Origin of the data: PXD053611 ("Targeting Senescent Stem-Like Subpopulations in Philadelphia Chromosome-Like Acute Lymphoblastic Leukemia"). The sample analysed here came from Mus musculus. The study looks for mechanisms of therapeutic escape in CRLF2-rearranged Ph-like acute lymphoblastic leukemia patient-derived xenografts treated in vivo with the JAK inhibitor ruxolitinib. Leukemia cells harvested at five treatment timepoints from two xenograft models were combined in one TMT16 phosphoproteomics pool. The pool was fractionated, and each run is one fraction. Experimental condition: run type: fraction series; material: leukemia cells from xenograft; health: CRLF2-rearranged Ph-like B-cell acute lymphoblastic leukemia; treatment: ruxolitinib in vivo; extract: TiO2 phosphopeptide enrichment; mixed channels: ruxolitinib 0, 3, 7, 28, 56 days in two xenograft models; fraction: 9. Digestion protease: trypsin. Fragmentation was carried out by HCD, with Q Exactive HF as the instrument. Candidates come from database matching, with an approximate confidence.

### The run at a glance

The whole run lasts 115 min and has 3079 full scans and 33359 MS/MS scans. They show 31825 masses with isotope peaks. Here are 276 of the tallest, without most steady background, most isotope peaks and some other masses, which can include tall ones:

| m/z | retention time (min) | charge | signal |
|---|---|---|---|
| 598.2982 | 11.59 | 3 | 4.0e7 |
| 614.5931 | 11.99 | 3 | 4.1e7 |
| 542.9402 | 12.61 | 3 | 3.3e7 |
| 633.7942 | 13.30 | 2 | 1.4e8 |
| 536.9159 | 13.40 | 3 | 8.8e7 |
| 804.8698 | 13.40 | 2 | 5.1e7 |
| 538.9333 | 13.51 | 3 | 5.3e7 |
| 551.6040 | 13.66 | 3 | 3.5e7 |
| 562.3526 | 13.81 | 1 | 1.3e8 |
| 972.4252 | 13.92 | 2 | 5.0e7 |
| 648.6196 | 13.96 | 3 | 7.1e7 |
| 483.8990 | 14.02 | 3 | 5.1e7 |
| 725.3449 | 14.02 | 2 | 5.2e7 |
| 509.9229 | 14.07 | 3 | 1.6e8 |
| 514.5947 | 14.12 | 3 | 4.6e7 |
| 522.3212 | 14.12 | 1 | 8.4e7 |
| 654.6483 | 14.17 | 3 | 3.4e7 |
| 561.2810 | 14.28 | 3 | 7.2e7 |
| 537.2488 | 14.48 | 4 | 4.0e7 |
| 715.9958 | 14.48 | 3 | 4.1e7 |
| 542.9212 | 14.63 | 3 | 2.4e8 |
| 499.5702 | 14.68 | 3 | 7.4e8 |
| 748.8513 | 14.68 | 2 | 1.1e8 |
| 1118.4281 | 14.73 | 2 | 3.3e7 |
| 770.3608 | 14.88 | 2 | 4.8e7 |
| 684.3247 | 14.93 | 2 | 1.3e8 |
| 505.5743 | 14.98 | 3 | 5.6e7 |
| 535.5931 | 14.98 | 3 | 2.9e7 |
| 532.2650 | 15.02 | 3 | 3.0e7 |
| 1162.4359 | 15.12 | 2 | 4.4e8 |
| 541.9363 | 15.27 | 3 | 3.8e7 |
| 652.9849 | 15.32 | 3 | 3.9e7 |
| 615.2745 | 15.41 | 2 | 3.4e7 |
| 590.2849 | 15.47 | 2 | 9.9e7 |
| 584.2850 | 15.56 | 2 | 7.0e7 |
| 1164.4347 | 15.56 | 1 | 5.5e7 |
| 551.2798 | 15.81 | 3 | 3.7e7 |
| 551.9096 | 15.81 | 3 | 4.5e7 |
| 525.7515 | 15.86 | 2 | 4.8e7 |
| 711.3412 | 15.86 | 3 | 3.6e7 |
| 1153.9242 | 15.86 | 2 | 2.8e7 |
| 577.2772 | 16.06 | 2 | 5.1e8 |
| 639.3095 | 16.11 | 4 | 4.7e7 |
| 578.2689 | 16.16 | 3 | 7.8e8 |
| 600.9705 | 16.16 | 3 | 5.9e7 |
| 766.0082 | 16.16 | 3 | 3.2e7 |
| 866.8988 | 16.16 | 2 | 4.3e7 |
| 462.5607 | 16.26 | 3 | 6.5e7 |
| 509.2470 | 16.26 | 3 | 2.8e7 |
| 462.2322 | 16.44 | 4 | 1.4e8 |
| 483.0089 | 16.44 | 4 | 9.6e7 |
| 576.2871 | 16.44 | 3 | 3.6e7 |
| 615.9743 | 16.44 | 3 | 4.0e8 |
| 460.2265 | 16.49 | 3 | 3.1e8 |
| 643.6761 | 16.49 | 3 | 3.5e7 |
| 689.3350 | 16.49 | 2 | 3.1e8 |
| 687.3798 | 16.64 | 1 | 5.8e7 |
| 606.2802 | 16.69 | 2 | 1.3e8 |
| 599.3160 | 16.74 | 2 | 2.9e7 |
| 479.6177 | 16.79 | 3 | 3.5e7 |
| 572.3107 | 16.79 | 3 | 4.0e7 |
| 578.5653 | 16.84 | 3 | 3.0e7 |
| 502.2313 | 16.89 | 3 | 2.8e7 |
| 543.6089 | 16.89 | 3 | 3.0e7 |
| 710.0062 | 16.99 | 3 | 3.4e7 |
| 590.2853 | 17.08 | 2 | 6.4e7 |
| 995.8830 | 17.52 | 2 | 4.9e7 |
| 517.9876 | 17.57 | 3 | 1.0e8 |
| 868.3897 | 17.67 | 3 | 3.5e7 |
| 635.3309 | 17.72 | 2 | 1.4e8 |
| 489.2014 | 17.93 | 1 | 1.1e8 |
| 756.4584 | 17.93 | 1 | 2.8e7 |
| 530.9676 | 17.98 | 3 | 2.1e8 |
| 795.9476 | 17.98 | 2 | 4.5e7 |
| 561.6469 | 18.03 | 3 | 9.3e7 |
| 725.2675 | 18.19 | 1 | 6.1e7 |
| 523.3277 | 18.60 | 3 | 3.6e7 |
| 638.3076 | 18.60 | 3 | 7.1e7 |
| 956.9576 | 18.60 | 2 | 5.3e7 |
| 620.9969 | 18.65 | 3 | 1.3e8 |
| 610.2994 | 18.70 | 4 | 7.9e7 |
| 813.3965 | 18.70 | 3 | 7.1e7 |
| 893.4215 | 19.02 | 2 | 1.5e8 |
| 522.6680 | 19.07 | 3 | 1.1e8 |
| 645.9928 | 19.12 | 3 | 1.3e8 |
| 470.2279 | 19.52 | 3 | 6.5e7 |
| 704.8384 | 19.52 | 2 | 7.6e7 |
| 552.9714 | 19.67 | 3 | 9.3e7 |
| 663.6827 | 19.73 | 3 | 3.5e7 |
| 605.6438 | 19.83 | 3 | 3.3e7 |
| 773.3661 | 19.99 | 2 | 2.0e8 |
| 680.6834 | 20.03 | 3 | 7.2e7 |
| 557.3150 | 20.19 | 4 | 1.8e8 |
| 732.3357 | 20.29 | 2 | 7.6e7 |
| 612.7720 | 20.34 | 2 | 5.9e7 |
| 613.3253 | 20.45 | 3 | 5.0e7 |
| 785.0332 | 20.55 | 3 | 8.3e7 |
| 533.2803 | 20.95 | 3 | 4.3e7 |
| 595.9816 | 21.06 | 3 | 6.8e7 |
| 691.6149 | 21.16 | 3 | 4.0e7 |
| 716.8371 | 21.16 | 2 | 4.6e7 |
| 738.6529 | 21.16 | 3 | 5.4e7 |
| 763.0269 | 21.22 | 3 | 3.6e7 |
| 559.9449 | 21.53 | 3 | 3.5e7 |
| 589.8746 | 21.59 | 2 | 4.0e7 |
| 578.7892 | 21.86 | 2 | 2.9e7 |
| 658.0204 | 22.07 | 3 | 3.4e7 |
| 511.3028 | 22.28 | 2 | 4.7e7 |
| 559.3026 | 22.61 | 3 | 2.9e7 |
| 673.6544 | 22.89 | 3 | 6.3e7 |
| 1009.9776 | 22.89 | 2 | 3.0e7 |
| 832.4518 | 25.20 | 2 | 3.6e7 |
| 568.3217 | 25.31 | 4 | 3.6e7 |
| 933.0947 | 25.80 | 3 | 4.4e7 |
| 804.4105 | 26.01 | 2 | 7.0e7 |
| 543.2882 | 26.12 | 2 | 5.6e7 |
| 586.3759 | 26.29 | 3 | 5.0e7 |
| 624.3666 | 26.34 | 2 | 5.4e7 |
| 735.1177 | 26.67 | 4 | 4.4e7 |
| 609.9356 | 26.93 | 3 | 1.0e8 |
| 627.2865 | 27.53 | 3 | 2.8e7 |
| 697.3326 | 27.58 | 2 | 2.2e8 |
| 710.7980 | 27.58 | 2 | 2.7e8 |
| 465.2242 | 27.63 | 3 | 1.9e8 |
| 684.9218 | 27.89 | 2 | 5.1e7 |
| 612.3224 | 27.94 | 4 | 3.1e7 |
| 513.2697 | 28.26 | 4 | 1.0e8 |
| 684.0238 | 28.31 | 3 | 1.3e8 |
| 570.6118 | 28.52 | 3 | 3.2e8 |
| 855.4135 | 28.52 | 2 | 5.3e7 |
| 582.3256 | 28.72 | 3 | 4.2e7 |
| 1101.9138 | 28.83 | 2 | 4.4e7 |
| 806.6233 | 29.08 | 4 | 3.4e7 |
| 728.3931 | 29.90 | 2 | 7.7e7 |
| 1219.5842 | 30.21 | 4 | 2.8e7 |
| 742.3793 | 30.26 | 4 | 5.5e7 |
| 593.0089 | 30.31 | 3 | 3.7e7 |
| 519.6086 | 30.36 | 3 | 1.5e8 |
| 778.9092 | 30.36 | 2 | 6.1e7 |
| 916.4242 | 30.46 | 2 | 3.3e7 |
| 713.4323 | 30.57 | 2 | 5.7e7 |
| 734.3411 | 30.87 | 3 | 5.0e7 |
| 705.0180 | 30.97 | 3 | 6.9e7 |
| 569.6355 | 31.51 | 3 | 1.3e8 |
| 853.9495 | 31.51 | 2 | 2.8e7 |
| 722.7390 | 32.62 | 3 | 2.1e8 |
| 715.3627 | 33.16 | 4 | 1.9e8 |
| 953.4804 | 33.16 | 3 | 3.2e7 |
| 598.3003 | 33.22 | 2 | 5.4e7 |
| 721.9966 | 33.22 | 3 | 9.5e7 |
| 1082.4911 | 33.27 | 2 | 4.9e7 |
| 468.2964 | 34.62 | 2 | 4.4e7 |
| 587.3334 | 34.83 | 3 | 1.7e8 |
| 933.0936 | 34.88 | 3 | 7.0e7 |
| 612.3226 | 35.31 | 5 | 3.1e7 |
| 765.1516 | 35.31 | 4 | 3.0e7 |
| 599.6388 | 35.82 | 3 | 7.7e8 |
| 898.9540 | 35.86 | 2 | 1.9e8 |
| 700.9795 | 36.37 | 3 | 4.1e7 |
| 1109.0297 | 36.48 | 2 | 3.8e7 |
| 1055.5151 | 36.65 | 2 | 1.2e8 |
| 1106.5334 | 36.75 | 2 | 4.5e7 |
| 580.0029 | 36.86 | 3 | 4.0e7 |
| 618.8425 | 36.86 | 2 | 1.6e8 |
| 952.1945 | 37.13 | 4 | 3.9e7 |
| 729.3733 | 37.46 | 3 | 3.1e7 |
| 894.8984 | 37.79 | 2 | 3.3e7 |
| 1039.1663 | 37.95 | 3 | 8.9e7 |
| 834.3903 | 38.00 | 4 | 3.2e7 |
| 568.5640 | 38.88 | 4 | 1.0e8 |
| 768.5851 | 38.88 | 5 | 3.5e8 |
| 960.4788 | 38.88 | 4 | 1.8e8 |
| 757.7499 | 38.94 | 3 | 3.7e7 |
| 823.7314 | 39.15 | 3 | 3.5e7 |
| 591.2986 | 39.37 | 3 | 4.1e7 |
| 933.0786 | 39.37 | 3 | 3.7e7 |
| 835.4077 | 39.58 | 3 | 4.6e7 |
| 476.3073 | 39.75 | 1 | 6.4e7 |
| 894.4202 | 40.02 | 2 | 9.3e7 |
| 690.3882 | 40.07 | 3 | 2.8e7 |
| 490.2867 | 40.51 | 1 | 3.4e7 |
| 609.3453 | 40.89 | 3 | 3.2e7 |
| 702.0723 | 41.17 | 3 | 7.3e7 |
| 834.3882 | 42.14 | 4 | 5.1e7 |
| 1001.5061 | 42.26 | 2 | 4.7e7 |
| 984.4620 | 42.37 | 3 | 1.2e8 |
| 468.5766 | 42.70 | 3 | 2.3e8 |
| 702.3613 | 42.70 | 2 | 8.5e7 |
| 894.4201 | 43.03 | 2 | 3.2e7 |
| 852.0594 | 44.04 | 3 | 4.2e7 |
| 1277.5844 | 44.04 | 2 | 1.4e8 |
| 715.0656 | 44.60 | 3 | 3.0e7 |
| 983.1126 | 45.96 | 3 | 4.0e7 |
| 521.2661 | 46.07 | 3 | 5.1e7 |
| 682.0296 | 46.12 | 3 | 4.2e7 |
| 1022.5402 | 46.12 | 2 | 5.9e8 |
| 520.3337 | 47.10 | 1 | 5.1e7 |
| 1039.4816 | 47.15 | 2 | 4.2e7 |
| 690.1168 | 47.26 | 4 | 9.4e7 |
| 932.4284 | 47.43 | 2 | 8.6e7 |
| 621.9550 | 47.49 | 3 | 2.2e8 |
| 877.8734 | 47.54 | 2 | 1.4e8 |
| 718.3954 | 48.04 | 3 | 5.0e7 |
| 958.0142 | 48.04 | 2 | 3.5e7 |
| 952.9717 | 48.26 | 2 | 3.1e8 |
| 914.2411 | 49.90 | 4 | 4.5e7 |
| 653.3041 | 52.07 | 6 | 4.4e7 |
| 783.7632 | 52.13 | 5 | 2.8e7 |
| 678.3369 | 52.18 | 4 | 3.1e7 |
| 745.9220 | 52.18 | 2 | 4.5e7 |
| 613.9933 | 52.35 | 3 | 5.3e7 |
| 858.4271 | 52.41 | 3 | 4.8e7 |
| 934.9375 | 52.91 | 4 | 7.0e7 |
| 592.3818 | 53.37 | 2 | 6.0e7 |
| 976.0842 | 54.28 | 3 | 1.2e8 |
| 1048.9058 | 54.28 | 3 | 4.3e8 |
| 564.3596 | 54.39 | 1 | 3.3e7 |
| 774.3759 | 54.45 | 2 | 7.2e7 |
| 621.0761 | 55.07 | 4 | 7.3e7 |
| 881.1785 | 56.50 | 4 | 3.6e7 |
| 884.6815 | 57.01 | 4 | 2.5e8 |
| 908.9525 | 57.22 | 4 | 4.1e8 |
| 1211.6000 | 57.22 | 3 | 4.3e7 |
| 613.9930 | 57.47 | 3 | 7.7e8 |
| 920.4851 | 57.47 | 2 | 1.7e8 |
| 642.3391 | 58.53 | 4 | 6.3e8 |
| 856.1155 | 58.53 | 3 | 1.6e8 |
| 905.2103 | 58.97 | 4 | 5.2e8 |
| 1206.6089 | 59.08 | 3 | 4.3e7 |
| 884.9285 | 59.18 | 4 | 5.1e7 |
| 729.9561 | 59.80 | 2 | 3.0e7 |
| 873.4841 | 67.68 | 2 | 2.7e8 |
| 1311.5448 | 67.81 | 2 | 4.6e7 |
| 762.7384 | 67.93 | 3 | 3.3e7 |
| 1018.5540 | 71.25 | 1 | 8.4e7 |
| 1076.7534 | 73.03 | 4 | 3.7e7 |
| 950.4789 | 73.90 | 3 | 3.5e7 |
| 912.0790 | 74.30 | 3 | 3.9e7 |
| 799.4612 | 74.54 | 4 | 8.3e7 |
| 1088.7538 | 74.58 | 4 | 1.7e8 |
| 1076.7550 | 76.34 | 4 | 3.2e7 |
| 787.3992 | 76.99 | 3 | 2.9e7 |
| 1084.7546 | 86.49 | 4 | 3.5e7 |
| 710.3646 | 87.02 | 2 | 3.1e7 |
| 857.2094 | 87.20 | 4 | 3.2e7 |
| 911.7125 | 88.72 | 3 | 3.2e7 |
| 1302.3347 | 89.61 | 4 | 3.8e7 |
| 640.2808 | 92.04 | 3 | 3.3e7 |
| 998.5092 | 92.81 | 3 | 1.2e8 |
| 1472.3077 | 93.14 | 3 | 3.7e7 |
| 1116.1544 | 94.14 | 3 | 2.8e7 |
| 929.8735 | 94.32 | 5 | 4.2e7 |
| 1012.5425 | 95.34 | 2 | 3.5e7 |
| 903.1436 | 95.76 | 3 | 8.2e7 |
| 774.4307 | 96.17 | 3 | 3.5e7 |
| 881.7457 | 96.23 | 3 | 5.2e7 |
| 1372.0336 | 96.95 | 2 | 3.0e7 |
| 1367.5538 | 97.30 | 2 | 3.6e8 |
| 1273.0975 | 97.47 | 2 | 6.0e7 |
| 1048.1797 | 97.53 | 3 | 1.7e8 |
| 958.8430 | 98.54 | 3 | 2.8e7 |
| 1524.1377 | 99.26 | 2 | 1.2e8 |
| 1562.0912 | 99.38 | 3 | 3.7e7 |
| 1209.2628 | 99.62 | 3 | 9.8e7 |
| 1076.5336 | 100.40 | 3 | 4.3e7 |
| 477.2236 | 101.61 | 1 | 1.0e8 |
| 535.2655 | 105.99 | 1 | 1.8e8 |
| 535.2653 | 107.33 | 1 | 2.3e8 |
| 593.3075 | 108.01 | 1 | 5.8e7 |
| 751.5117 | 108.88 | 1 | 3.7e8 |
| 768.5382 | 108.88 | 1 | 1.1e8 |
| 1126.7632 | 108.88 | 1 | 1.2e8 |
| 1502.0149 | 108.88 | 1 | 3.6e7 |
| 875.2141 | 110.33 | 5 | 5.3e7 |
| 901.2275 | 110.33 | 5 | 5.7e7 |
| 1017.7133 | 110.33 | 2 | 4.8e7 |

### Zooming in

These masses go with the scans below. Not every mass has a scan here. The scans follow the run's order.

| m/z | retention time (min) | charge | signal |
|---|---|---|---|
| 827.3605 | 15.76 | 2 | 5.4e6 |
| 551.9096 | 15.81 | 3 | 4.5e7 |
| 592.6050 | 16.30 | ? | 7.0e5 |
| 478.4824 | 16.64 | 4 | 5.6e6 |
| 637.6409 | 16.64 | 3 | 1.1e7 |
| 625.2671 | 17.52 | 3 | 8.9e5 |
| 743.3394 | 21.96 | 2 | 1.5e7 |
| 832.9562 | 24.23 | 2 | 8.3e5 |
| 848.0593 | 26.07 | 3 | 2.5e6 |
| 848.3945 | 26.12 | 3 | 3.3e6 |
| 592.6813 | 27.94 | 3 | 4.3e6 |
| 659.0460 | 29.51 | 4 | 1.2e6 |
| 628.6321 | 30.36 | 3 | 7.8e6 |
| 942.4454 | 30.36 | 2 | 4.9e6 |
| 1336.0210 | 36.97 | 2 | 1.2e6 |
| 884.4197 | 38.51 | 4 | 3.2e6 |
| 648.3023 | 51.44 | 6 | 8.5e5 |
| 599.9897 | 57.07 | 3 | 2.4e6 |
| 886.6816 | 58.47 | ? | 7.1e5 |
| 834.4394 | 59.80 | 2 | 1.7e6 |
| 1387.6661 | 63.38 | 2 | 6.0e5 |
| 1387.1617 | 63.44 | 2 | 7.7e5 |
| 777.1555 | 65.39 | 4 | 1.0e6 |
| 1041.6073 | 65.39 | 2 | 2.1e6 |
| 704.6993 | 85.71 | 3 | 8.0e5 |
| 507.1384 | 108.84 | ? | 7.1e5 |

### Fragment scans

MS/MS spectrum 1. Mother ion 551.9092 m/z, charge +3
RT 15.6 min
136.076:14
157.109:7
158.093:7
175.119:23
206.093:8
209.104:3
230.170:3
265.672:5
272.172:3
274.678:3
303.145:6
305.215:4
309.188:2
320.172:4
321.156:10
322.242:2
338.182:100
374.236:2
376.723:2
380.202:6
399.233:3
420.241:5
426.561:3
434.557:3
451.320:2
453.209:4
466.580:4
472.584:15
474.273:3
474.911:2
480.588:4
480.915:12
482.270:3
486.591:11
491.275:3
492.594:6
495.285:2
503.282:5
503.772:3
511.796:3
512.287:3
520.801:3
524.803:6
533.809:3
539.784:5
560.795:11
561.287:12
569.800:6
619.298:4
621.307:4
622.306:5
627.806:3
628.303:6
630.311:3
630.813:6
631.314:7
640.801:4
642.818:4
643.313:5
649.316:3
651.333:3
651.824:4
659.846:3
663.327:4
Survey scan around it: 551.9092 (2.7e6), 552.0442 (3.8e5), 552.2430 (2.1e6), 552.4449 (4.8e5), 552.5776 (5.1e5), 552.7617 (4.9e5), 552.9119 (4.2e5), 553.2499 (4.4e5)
ID: (+304.21)-S(+79.97)RSY(+79.97)SRDYR [0.35]; or (+304.21)-S(+79.97)RSYS(+79.97)RDYR [0.35]; or (+304.21)-S(+79.97)RS(+79.97)YSRDYR [0.10]; or (+304.21)-SRS(+79.97)Y(+79.97)SRDYR [0.10]
The site of the modification is ambiguous.
Fragment annotation, assuming the first: {"y1": 175.119, "y2": 338.182, "y3": 453.209, "b2": 628.303, "y1-18": 157.109, "y1-17": 158.093, "y2-18": 320.172, "y2-17": 321.156, "b2-98(2+)": 265.672, "b3-98(2+)": 309.188, "imm(Y)": 136.076, "cleaved tag": 305.215}

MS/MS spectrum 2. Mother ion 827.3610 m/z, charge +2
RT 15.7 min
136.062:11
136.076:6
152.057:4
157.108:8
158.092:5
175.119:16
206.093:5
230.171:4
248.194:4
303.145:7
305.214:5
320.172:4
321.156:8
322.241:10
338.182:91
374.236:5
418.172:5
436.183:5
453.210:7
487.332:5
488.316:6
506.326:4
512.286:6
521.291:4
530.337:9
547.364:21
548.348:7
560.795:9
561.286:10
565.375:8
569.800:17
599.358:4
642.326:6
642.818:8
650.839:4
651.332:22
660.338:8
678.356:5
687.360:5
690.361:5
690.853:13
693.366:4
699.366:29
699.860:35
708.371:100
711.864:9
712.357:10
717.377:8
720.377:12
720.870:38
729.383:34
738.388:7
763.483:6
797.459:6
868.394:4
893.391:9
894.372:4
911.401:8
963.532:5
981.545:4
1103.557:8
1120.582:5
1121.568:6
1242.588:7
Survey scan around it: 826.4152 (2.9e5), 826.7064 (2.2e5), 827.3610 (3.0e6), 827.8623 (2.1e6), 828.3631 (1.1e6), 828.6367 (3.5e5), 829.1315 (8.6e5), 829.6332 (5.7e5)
ID: (+304.21)-SRS(+79.97)YS(+79.97)RDYR [0.25]; or (+304.21)-SRS(+79.97)Y(+79.97)SRDYR [0.20]; or (+304.21)-SRSY(+79.97)S(+79.97)RDYR [0.20]; or (+304.21)-S(+79.97)RSYS(+79.97)RDYR [0.15]
The site of the modification is ambiguous.
Fragment annotation, assuming the first: {"y1": 175.119, "y2": 338.182, "y3": 453.210, "b2": 548.348, "y1-18": 157.108, "y1-17": 158.092, "y2-18": 320.172, "y2-17": 321.156, "y3-17": 436.183, "b2-18": 530.337, "a3": 687.360, "imm(Y)": 136.076, "cleaved tag": 305.214}

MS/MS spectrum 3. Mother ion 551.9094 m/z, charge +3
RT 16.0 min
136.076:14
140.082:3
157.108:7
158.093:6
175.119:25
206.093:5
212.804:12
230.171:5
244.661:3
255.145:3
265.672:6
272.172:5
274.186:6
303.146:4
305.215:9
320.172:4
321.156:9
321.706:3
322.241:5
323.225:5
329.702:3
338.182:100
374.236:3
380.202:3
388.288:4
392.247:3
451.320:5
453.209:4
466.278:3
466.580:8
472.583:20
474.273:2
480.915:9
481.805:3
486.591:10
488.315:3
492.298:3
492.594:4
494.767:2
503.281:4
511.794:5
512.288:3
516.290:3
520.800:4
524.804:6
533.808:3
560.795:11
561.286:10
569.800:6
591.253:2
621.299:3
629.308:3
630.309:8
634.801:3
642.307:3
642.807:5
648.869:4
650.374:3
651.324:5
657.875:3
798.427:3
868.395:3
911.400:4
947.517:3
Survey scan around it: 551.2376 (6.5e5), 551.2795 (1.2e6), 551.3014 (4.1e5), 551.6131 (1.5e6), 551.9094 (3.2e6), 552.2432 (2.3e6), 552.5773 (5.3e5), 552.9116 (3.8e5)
ID: (+304.21)-S(+79.97)RSYS(+79.97)RDYR [0.20]; or (+304.21)-SRSY(+79.97)S(+79.97)RDYR [0.20]; or (+304.21)-S(+79.97)RSY(+79.97)SRDYR [0.20]; or (+304.21)-S(+79.97)RS(+79.97)YSRDYR [0.15]
The site of the modification is ambiguous.
Fragment annotation, assuming the first: {"y1": 175.119, "y2": 338.182, "y3": 453.209, "y1-18": 157.108, "y1-17": 158.093, "y2-18": 320.172, "y2-17": 321.156, "b2-98(2+)": 265.672, "imm(Y)": 136.076, "cleaved tag": 305.215}

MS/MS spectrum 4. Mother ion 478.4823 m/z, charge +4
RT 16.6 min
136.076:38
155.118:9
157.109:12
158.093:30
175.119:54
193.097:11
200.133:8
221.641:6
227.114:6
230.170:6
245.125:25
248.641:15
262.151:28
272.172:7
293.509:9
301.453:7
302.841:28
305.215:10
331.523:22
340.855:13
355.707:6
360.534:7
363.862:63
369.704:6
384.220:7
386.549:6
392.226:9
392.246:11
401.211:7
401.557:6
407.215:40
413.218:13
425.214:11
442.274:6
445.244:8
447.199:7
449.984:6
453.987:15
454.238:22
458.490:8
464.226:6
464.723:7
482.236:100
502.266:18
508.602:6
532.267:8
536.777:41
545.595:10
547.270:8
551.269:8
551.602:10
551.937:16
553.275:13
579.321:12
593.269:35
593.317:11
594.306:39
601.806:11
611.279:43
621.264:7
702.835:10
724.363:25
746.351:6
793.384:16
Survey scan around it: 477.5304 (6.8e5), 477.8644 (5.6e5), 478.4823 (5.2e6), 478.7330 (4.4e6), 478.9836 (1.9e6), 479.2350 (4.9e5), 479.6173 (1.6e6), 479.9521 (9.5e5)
ID: (+304.21)-SSDRRNS(+79.97)LEGYSR [0.95]
Fragment annotation: {"y1": 175.119, "y2": 262.151, "y3": 425.214, "y4": 482.236, "y5": 611.279, "y6": 724.363, "b1": 392.246, "b3": 594.306, "b5(3+)": 302.841, "b6(3+)": 340.855, "y1-18": 157.109, "y1-17": 158.093, "y2-17": 245.125, "y4-18": 464.226, "y5-18": 593.269, "y7-98": 793.384, "y9-98(2+)": 532.267, "b5-17(2+)": 445.244, "b6-17(2+)": 502.266, "precursor-98(4+)": 453.987, "imm(Y)": 136.076, "cleaved tag": 305.215, "precursor-98(4+) iso1": 454.238}

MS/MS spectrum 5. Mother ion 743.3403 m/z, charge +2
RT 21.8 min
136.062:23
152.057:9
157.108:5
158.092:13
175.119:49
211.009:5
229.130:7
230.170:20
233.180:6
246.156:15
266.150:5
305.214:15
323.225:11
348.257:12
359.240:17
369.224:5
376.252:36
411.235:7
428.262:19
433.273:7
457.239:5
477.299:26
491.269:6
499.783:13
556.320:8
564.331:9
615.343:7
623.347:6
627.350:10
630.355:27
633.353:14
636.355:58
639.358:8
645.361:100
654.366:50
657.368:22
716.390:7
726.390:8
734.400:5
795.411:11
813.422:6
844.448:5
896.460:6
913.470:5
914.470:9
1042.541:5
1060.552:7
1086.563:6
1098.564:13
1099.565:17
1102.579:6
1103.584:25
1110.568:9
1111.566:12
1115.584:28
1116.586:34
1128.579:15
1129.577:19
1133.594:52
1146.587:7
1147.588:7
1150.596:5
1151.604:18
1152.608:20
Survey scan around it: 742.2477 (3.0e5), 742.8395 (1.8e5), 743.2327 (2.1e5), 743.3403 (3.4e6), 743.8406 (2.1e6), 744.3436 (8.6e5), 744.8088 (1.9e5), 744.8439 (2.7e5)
ID: (+304.21)-ATSS(+79.97)TQS(+79.97)LAR [0.95]
Fragment annotation: {"y1": 175.119, "y2": 246.156, "y3": 359.240, "b1": 376.252, "b2": 477.299, "b3": 564.331, "y1-18": 157.108, "y1-17": 158.092, "y2-17": 229.130, "y4-98": 428.262, "y5-98": 556.320, "y6-98": 657.368, "b4-98": 633.353, "b5-98": 734.400, "a1": 348.257, "cleaved tag": 305.214}

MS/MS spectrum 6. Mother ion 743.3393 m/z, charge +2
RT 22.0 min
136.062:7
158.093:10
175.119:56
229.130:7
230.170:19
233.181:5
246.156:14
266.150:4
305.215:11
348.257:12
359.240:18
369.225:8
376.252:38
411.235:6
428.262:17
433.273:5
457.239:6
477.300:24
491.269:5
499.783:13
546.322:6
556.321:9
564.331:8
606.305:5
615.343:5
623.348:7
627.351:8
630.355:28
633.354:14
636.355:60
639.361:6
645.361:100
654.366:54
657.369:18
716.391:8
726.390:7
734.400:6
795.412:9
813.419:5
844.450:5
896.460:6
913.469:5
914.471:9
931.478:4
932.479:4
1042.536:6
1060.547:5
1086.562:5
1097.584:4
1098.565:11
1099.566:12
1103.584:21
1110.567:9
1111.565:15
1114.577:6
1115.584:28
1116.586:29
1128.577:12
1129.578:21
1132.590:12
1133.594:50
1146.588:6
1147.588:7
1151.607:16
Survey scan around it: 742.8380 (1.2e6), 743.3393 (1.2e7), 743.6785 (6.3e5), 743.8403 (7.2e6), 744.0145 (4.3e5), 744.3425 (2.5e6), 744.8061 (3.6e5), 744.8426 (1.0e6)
The same precursor as scan 5 and at about the same time. The peaks in common include scan 5's b1, b2, b3, y1, y2 and y3.
ID: (+304.21)-ATSS(+79.97)TQS(+79.97)LAR [0.95]
Fragment annotation: {"y1": 175.119, "y2": 246.156, "y3": 359.240, "b1": 376.252, "b2": 477.300, "b3": 564.331, "y1-17": 158.093, "y2-17": 229.130, "y4-98": 428.262, "y5-98": 556.321, "y6-98": 657.369, "b3-18": 546.322, "b4-98": 633.354, "b5-98": 734.400, "a1": 348.257, "cleaved tag": 305.215}

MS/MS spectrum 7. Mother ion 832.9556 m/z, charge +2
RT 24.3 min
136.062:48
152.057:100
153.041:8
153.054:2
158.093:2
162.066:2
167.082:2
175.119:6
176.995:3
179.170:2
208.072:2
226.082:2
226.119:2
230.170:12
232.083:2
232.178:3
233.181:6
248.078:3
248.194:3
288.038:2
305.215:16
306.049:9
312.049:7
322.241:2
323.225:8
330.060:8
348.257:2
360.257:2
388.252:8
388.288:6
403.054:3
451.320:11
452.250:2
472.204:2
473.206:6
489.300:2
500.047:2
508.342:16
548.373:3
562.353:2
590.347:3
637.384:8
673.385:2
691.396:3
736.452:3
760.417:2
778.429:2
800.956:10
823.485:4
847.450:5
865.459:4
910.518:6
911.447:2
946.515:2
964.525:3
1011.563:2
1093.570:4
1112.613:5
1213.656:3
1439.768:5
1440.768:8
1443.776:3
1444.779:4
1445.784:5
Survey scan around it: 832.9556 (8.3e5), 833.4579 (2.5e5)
ID: (+304.21)-M(+15.99)TTTSSVEGK(+304.21) [0.90]
Fragment annotation: {"y1": 451.320, "y2": 508.342, "y3": 637.384, "y4": 736.452, "y5": 823.485, "y6": 910.518, "y7": 1011.563, "y8": 1112.613, "y9": 1213.656, "b1": 452.250, "b2-64": 489.300, "b3-64": 590.347, "b4-64": 691.396, "b5-64": 778.429, "b6-64": 865.459, "b6-18": 911.447, "b7-64": 964.525, "b8-64": 1093.570, "precursor-64(2+)": 800.956, "cleaved tag": 305.215}

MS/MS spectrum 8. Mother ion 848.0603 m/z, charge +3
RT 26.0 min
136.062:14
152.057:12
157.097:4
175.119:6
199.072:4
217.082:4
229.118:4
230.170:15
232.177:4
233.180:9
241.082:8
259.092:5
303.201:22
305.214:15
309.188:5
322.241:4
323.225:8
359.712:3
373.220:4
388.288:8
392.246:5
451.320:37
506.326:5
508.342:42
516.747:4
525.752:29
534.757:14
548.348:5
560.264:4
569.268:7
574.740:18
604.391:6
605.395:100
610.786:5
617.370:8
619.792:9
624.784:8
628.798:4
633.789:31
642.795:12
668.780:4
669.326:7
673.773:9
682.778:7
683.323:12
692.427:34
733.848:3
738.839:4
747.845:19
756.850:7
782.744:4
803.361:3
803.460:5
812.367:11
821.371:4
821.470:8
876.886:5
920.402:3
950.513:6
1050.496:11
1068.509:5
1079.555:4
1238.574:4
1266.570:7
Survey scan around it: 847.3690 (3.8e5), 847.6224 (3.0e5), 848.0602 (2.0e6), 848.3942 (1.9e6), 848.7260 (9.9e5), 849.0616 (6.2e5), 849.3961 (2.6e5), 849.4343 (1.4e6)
ID: (+304.21)-GRDSQDSSEAHRQEAS(+79.97)ELR [0.35]; or (+304.21)-GRDSQDSS(+79.97)EAHRQEASELR [0.05]
The site of the modification is ambiguous.
Fragment annotation, assuming the first: {"y1": 175.119, "b7": 1050.496, "b7(2+)": 525.752, "b8(2+)": 569.268, "b9": 1266.570, "b9(2+)": 633.789, "b7-18(2+)": 516.747, "b8-18(2+)": 560.264, "b9-18(2+)": 624.784, "a9": 1238.574}

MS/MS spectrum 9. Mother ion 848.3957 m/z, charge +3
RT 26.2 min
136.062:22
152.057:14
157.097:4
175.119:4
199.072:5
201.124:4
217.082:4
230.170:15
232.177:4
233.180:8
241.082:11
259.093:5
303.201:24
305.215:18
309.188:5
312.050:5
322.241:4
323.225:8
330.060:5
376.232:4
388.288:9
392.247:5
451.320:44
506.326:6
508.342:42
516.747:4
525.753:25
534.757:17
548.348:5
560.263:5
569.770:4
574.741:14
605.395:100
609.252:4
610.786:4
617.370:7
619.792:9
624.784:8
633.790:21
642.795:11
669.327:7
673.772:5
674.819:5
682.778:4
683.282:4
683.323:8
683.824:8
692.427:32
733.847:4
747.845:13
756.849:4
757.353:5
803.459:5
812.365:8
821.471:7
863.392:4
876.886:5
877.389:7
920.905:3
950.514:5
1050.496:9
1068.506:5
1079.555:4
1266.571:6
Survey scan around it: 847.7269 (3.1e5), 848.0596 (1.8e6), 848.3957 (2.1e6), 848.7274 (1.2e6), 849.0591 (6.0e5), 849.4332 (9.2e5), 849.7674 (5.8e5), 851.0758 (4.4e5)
ID: (+304.21)-GRDSQDSS(+79.97)EAHRQEASELR at M+1 [0.30]; or (+304.21)-GRDSQDSSEAHRQEAS(+79.97)ELR at M+1 [0.05]
The site of the modification is ambiguous.
Fragment annotation, assuming the first: {"y1": 175.119, "b7": 1050.496, "b7(2+)": 525.753, "b8(2+)": 609.252, "b9(2+)": 673.772, "b7-18(2+)": 516.747, "b8-98(2+)": 560.263, "b9-98(2+)": 624.784}

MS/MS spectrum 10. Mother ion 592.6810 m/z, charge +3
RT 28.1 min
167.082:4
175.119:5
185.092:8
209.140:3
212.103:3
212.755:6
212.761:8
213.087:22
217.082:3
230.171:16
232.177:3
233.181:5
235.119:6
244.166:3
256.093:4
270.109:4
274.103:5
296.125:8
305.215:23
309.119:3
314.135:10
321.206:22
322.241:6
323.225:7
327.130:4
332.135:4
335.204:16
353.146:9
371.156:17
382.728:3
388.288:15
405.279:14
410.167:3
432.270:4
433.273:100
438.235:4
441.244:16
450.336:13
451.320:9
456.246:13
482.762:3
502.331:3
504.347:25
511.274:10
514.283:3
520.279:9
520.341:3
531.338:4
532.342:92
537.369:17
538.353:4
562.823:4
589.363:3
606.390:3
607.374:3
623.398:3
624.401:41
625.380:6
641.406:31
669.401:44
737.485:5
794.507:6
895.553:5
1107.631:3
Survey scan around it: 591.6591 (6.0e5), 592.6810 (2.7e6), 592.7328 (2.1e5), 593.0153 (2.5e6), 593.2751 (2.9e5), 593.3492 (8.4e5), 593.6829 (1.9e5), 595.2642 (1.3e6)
ID: (+304.21)-M(+15.99)TQSIIISMK(+304.21) [0.40]
Fragment annotation: {"y1": 451.320, "y3": 669.401, "y3(2+)": 335.204, "y5": 895.553, "b7": 1107.631, "cleaved tag": 305.215}

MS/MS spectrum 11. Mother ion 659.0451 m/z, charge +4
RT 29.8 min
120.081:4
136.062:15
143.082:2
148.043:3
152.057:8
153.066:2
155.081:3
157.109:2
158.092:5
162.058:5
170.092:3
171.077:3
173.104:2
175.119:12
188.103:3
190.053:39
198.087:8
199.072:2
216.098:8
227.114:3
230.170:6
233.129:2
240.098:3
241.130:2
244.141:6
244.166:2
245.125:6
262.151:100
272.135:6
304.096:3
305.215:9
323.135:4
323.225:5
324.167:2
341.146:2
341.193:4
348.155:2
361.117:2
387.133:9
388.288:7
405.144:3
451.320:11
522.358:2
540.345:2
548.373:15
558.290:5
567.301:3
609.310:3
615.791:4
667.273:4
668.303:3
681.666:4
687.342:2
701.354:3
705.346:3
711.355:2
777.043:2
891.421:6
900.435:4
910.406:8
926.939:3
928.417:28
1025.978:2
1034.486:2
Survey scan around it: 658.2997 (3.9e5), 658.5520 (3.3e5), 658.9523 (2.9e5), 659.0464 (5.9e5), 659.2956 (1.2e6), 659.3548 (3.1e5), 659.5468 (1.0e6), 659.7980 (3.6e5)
ID: (+42.01)-M(+15.99)NTAPSRPS(+79.97)PTRRDPYSFGDSR [0.60]; or (+42.01)-M(+15.99)NTAPS(+79.97)RPSPTRRDPYSFGDSR [0.15]; or (+42.01)-M(+15.99)NTAPSRPSPT(+79.97)RRDPYSFGDSR [0.15]
The site of the modification is ambiguous.
Fragment annotation, assuming the first: {"y1": 175.119, "y2": 262.151, "y6": 668.303, "y8": 928.417, "b1": 190.053, "b2": 304.096, "b3": 405.144, "y1-18": 157.109, "y1-17": 158.092, "y2-18": 244.141, "y2-17": 245.125, "y8-18": 910.406, "b2-64": 240.098, "b3-64": 341.146, "b3-18": 387.133, "a1": 162.058, "internal-NT-28": 188.103, "internal-NT-18": 198.087, "internal-NT": 216.098, "internal-RD": 272.135, "internal-PSR": 341.193, "internal-PYS": 348.155, "internal-PYSFGD": 667.273, "imm(F)": 120.081}

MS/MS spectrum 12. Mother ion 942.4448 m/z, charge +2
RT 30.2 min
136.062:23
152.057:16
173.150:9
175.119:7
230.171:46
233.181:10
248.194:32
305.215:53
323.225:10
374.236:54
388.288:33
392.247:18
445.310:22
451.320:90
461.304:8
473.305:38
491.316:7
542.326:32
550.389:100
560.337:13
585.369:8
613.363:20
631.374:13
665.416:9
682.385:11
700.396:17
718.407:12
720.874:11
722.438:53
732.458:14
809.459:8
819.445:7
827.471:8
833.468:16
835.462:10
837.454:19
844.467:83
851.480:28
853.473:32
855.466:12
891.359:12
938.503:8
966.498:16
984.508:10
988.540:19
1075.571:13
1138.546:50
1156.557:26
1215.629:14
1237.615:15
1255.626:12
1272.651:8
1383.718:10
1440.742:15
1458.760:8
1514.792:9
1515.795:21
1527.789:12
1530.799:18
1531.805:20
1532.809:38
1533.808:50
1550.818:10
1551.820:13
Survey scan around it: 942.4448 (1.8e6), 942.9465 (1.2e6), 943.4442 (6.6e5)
ID: (+304.21)-SVS(+79.97)AS(+79.97)HEGDVK(+304.21) [0.75]; or (+304.21)-S(+79.97)VSAS(+79.97)HEGDVK(+304.21) [0.20]
The site of the modification is ambiguous.
Fragment annotation, assuming the first: {"y1": 451.320, "y2": 550.389, "y3": 665.416, "y4": 722.438, "y5": 851.480, "y6": 988.540, "b1": 392.247, "b2": 491.316, "y5-18": 833.468, "b2-18": 473.305, "b3-98": 560.337, "b4-98": 631.374, "cleaved tag": 305.215}

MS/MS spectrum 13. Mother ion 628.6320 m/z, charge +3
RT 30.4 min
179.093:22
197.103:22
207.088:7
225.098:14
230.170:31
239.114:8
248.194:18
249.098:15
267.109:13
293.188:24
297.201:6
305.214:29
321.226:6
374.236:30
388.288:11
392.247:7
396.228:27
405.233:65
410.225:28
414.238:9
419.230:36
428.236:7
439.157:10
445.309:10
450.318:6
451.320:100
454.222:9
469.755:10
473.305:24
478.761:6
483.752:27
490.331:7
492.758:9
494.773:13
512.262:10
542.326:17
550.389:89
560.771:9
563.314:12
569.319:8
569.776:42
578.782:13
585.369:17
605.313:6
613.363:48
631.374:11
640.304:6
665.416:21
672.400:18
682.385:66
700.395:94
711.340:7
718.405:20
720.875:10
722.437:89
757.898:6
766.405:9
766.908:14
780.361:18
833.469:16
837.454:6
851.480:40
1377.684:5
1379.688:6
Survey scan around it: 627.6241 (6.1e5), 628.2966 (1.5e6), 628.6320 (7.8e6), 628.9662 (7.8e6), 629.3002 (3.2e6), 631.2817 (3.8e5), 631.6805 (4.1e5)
ID: (+304.21)-S(+79.97)VSAS(+79.97)HEGDVK(+304.21) [0.75]; or (+304.21)-SVS(+79.97)AS(+79.97)HEGDVK(+304.21) [0.20]; or (+304.21)-S(+79.97)VS(+79.97)ASHEGDVK(+304.21) [0.05]
The site of the modification is ambiguous.
Fragment annotation, assuming the first: {"y1": 451.320, "y2": 550.389, "y3": 665.416, "y4": 722.437, "y5": 851.480, "y6(2+)": 494.773, "y5-18": 833.469, "b2-98": 473.305, "b3-18": 640.304, "b4-98": 631.374, "b4-18": 711.340, "internal-HEGD": 439.157, "cleaved tag": 305.214}

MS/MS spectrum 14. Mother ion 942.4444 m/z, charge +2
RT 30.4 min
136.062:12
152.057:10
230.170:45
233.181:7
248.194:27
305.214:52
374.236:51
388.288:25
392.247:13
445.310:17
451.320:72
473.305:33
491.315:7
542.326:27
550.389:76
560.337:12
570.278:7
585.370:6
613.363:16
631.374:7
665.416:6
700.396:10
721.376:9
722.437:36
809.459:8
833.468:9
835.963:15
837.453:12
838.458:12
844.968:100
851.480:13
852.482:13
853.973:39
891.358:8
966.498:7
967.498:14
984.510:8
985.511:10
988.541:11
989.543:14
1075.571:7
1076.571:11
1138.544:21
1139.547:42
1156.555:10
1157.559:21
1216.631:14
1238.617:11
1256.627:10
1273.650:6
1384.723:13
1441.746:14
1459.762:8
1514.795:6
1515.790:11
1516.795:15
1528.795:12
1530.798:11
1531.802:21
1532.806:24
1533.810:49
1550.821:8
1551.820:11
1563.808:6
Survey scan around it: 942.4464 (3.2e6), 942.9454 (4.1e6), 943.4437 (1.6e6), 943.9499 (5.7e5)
ID: (+304.21)-SVS(+79.97)AS(+79.97)HEGDVK(+304.21) [0.98]
Fragment annotation: {"y1": 451.320, "y2": 550.389, "y3": 665.416, "y4": 722.437, "y5": 851.480, "y6": 988.541, "b1": 392.247, "b2": 491.315, "y5-18": 833.468, "b2-18": 473.305, "b3-98": 560.337, "b4-98": 631.374, "cleaved tag": 305.214, "y5 iso1": 852.482, "y6 iso1": 989.543}

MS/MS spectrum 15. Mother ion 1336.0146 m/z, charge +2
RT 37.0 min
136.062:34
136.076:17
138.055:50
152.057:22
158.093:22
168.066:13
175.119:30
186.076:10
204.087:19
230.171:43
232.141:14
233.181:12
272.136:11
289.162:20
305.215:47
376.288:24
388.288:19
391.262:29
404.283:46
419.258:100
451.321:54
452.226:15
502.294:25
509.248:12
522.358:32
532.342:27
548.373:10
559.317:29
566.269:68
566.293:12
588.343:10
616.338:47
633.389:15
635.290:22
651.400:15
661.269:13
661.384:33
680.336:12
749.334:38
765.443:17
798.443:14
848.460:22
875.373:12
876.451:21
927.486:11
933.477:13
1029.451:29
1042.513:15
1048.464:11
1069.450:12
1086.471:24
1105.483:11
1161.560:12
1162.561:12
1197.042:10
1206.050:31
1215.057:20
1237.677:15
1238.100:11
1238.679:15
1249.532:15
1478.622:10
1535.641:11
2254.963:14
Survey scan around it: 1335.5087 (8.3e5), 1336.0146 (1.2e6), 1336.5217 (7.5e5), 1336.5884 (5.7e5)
ID: (+304.21)-NM(+15.99)GGPYGGGNYGPGGS(+79.97)GGS(+79.97)GGYGGR at M+1 [0.50]; or (+304.21)-NM(+15.99)GGPY(+79.97)GGGNYGPGGSGGS(+79.97)GGYGGR at M+1 [0.30]; or (+304.21)-NM(+15.99)GGPYGGGNY(+79.97)GPGGSGGS(+79.97)GGYGGR at M+1 [0.05]
The site of the modification is ambiguous.
Fragment annotation, assuming the first: {"y1": 175.119, "y2": 232.141, "y3": 289.162, "y4": 452.226, "y5": 509.248, "y6": 566.269, "b1": 419.258, "b2": 566.293, "b4": 680.336, "y1-17": 158.093, "y3-17": 272.136, "y7-98": 635.290, "y9-98": 749.334, "b2-64": 502.294, "b3-64": 559.317, "b4-64": 616.338, "b6-64": 876.451, "b7-64": 933.477, "b10-64": 1161.560, "a1": 391.262, "imm(Y)": 136.076, "cleaved tag": 305.215, "b10-64 iso1": 1162.561}

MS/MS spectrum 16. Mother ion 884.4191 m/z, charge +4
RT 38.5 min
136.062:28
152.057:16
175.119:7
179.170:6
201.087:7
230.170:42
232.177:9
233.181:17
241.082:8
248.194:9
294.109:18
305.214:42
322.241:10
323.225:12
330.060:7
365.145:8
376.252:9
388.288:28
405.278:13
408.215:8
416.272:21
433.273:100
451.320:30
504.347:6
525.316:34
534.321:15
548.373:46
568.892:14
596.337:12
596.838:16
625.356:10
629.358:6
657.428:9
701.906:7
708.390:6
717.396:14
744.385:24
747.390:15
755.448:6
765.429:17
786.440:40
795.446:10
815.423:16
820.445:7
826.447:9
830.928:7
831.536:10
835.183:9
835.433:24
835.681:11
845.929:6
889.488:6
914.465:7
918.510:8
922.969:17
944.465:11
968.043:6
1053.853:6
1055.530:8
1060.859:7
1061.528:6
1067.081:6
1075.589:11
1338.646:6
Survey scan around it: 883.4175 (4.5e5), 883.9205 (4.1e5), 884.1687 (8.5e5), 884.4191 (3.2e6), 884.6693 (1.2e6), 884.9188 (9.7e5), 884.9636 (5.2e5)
ID: (+304.21)-QYRRQNQQSSSDS(+79.97)GSSSTSEDERPK(+304.21) at M+2 [0.10]; or (+304.21)-QYRRQNQQSSS(+79.97)DSGSSSTSEDERPK(+304.21) at M+2 [0.10]; or (+304.21)-QYRRQNQQSSSDSGS(+79.97)SSTSEDERPK(+304.21) at M+2 [0.05]; or (+304.21)-QYRRQNQQSSSDSGSS(+79.97)STSEDERPK(+304.21) at M+2 [0.05]
The site of the modification is ambiguous.
Fragment annotation, assuming the first: {"y1": 451.320, "y2": 548.373, "b1": 433.273, "b2": 596.337, "a1": 405.278, "cleaved tag": 305.214}

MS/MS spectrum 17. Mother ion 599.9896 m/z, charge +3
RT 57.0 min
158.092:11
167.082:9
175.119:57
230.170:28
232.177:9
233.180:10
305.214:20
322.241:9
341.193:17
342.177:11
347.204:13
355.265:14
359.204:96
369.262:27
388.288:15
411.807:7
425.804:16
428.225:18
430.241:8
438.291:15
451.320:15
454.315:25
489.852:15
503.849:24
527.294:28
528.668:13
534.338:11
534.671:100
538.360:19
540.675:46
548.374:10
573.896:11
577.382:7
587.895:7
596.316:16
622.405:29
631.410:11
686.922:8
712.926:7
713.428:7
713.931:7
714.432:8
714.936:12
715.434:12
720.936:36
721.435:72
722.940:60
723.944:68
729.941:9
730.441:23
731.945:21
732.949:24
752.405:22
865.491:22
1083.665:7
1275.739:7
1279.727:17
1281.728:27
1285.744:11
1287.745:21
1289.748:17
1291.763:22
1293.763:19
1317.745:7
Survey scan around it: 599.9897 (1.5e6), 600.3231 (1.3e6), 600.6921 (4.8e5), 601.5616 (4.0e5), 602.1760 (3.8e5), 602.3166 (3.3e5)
ID: (+304.21)-K(+304.21)LGVS(+79.97)VS(+79.97)PSR [0.98]
Fragment annotation: {"y1": 175.119, "y3": 359.204, "b1(2+)": 369.262, "b2(2+)": 425.804, "b3(2+)": 454.315, "b4(2+)": 503.849, "y1-17": 158.092, "y3-18": 341.193, "y3-17": 342.177, "y4-98": 428.225, "y5-98": 527.294, "b5-98(2+)": 538.360, "b6-98(2+)": 587.895, "cleaved tag": 305.214}

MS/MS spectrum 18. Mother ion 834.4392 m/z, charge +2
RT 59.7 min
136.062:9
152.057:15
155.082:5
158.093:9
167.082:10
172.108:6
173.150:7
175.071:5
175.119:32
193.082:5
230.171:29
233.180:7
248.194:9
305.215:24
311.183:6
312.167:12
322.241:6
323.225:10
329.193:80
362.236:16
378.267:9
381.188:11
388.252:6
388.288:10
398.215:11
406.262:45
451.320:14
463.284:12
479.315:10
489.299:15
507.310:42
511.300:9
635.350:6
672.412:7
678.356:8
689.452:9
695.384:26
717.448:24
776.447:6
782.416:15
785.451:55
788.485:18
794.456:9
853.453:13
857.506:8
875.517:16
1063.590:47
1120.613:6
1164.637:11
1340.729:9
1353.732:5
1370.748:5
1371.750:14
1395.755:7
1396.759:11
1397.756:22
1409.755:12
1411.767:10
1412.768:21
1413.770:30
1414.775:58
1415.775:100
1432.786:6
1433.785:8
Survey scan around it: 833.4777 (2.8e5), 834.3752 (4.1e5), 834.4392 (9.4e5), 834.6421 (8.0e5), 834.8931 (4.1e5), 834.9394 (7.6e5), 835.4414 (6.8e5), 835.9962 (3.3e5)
ID: (+304.21)-TTPLASPSLS(+79.97)PGR [0.99]
Fragment annotation: {"y1": 175.119, "y3": 329.193, "b1": 406.262, "b2": 507.310, "b4": 717.448, "b5": 788.485, "b6": 875.517, "y1-17": 158.093, "y3-18": 311.183, "y3-17": 312.167, "y4-98": 398.215, "y5-98": 511.300, "y7-98": 695.384, "y8-98": 782.416, "y9-98": 853.453, "y11-98": 1063.590, "y12-98": 1164.637, "b2-18": 489.299, "b6-18": 857.506, "a1": 378.267, "a2": 479.315, "a4": 689.452, "precursor-98(2+)": 785.451, "internal-PG": 155.082, "cleaved tag": 305.215}

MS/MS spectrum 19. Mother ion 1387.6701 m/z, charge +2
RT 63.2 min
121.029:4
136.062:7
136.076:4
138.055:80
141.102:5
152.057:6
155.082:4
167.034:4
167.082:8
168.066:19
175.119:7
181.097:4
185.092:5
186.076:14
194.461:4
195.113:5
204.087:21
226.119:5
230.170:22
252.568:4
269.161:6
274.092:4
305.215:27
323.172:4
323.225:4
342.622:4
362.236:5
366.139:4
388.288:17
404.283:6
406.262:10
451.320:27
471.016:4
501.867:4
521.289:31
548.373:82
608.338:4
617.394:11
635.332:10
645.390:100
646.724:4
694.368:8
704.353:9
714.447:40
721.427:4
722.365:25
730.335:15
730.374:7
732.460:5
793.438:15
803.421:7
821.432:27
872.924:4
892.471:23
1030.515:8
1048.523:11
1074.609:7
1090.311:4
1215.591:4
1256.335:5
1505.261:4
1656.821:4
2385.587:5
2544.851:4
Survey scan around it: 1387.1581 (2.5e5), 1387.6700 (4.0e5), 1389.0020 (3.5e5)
ID: (+304.21)-TDNSVASS(+79.97)PSSAISTATPS(+79.97)PK(+304.21) at M+1 [0.45]; or (+304.21)-TDNSVAS(+79.97)SPSSAISTATPS(+79.97)PK(+304.21) at M+1 [0.35]; or (+304.21)-TDNSVASSPSS(+79.97)AISTATPS(+79.97)PK(+304.21) at M+1 [0.05]
The site of the modification is ambiguous.
Fragment annotation, assuming the first: {"y1": 451.320, "y2": 548.373, "b1": 406.262, "b2": 521.289, "b3": 635.332, "b4": 722.365, "b5": 821.432, "b6": 892.471, "y3-98": 617.394, "y4-98": 714.447, "y8-98": 1074.609, "b4-18": 704.353, "b5-18": 803.421, "b8-98": 1048.523, "a4": 694.368, "a5": 793.438, "cleaved tag": 305.215}

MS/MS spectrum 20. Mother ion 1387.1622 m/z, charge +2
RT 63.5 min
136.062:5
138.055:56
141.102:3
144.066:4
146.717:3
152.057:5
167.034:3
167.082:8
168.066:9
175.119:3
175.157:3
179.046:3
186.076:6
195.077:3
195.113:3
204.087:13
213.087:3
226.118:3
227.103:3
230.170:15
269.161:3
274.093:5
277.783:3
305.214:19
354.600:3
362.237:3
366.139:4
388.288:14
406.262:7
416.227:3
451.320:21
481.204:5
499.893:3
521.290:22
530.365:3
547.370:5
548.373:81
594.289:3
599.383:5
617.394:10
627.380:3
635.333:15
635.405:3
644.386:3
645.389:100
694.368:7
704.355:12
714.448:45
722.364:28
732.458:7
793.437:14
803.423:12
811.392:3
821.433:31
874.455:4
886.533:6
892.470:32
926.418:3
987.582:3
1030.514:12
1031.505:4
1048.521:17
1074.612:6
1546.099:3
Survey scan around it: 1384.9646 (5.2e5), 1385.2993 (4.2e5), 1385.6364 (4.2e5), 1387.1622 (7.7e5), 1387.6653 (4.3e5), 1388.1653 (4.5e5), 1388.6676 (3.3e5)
ID: (+304.21)-TDNSVASS(+79.97)PSSAISTAT(+79.97)PSPK(+304.21) [0.30]; or (+304.21)-TDNSVASS(+79.97)PSSAISTATPS(+79.97)PK(+304.21) [0.25]; or (+304.21)-TDNSVAS(+79.97)SPSSAISTAT(+79.97)PSPK(+304.21) [0.20]; or (+304.21)-TDNSVAS(+79.97)SPSSAISTATPS(+79.97)PK(+304.21) [0.15]
The site of the modification is ambiguous.
Fragment annotation, assuming the first: {"y1": 451.320, "y2": 548.373, "y3": 635.405, "y4": 732.458, "b1": 406.262, "b2": 521.290, "b3": 635.333, "b4": 722.364, "b5": 821.433, "b6": 892.470, "y2-18": 530.365, "y3-18": 617.394, "y4-18": 714.448, "y6-98": 886.533, "y7-98": 987.582, "y8-98": 1074.612, "b4-18": 704.355, "b5-18": 803.423, "b6-18": 874.455, "b8-98": 1048.521, "a4": 694.368, "a5": 793.437, "cleaved tag": 305.214}

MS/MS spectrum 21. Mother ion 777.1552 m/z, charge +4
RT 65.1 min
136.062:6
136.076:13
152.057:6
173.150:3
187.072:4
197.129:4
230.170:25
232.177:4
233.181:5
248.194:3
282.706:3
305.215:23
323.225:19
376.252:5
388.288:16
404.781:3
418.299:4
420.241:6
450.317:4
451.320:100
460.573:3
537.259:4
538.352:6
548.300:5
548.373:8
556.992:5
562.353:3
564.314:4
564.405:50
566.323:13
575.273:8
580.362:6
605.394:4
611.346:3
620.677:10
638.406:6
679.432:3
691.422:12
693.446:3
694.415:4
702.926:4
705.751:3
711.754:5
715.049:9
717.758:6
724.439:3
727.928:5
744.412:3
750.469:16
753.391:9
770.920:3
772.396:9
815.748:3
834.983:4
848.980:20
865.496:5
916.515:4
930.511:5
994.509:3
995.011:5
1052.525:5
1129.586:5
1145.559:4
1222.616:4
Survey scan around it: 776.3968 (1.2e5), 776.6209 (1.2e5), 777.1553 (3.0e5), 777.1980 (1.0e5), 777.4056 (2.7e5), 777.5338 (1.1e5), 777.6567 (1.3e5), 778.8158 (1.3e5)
ID: (+304.21)-AK(+304.21)PVRDEYEYVS(+79.97)DDGELK(+304.21) [0.98]
Fragment annotation: {"y1": 451.320, "y2": 564.405, "y2(2+)": 282.706, "y3": 693.446, "y4": 750.469, "y5": 865.496, "y16(4+)": 575.273, "b1": 376.252, "b2(2+)": 404.781, "b6(2+)": 638.406, "b7(2+)": 702.926, "b9(2+)": 848.980, "b9(3+)": 566.323, "b10(2+)": 930.511, "b10(3+)": 620.677, "b7-17(2+)": 694.415, "b14-98(2+)": 1129.586, "b16-98(2+)": 1222.616, "internal-GE": 187.072, "internal-PV": 197.129, "imm(Y)": 136.076, "cleaved tag": 305.215}

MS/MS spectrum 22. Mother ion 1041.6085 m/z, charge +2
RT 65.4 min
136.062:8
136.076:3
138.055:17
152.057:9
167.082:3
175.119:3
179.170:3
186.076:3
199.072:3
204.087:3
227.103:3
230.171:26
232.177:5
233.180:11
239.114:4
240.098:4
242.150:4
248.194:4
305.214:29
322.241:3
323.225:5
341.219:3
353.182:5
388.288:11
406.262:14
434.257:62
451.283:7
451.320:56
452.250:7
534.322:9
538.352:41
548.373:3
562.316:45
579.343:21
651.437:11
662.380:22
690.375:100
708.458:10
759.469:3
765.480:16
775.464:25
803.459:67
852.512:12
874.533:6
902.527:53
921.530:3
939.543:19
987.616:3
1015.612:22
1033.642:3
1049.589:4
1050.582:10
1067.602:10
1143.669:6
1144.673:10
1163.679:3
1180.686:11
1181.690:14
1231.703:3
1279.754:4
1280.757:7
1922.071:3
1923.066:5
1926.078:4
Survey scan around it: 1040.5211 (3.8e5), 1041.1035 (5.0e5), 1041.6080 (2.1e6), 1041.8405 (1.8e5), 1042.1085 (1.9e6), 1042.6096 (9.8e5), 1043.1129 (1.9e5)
ID: (+304.21)-EQQIVIQSSGGLSK(+304.21) [0.99]
Fragment annotation: {"y1": 451.320, "y2": 538.352, "y3": 651.437, "y4": 708.458, "y5": 765.480, "y6": 852.512, "y7": 939.543, "y8": 1067.602, "y9": 1180.686, "y10": 1279.754, "b1": 434.257, "b2": 562.316, "b3": 690.375, "b4": 803.459, "b5": 902.527, "b6": 1015.612, "b7": 1143.669, "y7-18": 921.530, "y8-18": 1049.589, "y8-17": 1050.582, "a1": 406.262, "a2": 534.322, "a3": 662.380, "a4": 775.464, "a5": 874.533, "a6": 987.616, "internal-QI": 242.150, "internal-QIV": 341.219, "cleaved tag": 305.214, "y9 iso1": 1181.690}

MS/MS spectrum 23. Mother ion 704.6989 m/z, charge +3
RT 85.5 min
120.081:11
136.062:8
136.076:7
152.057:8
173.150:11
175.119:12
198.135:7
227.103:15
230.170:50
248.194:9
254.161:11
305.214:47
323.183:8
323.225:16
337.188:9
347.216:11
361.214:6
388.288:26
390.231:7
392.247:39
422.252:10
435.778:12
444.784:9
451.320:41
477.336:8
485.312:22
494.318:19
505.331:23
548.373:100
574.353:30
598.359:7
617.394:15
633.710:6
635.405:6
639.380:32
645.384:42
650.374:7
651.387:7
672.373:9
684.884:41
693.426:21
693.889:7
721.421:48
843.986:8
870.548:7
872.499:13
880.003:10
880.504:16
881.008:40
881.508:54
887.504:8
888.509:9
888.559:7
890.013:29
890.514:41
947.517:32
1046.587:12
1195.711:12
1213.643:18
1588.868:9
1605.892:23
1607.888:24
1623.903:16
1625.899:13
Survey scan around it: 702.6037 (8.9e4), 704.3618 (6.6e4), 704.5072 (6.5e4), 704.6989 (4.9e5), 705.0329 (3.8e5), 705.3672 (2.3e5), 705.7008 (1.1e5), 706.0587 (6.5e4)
ID: (+304.21)-SIS(+79.97)FPEVPRS(+79.97)PK(+304.21) [0.99]
Fragment annotation: {"y1": 451.320, "y2": 548.373, "b1": 392.247, "b2": 505.331, "y3-98": 617.394, "y5-98": 870.548, "y5-98(2+)": 435.778, "y6-98(2+)": 485.312, "y8-98": 1195.711, "y8-98(2+)": 598.359, "b3-98": 574.353, "b4-98": 721.421, "b6-98": 947.517, "b7-98": 1046.587, "b9-98(2+)": 650.374, "a2": 477.336, "imm(F)": 120.081, "cleaved tag": 305.214}

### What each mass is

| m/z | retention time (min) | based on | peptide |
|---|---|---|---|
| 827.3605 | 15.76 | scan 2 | (+304.21)-SRS(+79.97)YS(+79.97)RDYR (only a guess) |
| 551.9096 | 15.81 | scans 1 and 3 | (+304.21)-S(+79.97)RSY(+79.97)SRDYR (site uncertain) |
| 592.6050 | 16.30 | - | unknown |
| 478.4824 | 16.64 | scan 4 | (+304.21)-SSDRRNS(+79.97)LEGYSR |
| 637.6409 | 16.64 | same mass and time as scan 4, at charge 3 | (+304.21)-SSDRRNS(+79.97)LEGYSR |
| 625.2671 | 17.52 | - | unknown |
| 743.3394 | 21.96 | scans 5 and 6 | (+304.21)-ATSS(+79.97)TQS(+79.97)LAR |
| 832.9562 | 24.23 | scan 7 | (+304.21)-M(+15.99)TTTSSVEGK(+304.21) |
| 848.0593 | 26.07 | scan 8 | (+304.21)-GRDSQDSSEAHRQEAS(+79.97)ELR (only a guess) |
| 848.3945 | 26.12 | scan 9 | (+304.21)-GRDSQDSS(+79.97)EAHRQEASELR at M+1 (only a guess) |
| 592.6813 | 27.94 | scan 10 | (+304.21)-M(+15.99)TQSIIISMK(+304.21) (only a guess) |
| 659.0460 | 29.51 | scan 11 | (+42.01)-M(+15.99)NTAPSRPS(+79.97)PTRRDPYSFGDSR (site uncertain) |
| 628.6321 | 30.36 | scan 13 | (+304.21)-S(+79.97)VSAS(+79.97)HEGDVK(+304.21) (site uncertain) |
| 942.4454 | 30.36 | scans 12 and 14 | (+304.21)-SVS(+79.97)AS(+79.97)HEGDVK(+304.21) |
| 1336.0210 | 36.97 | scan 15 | (+304.21)-NM(+15.99)GGPYGGGNYGPGGS(+79.97)GGS(+79.97)GGYGGR at M+1 (site uncertain) |
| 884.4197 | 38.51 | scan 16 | (+304.21)-QYRRQNQQSSSDS(+79.97)GSSSTSEDERPK(+304.21) at M+2 (only a guess) |
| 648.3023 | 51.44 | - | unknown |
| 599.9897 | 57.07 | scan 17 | (+304.21)-K(+304.21)LGVS(+79.97)VS(+79.97)PSR |
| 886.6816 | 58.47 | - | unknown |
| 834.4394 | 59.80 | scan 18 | (+304.21)-TTPLASPSLS(+79.97)PGR |
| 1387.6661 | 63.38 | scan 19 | (+304.21)-TDNSVASS(+79.97)PSSAISTATPS(+79.97)PK(+304.21) at M+1 (site uncertain) |
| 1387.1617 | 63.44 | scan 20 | (+304.21)-TDNSVASS(+79.97)PSSAISTAT(+79.97)PSPK(+304.21) (site uncertain) |
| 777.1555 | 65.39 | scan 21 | (+304.21)-AK(+304.21)PVRDEYEYVS(+79.97)DDGELK(+304.21) |
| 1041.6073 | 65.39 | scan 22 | (+304.21)-EQQIVIQSSGGLSK(+304.21) |
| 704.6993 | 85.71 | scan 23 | (+304.21)-SIS(+79.97)FPEVPRS(+79.97)PK(+304.21) |
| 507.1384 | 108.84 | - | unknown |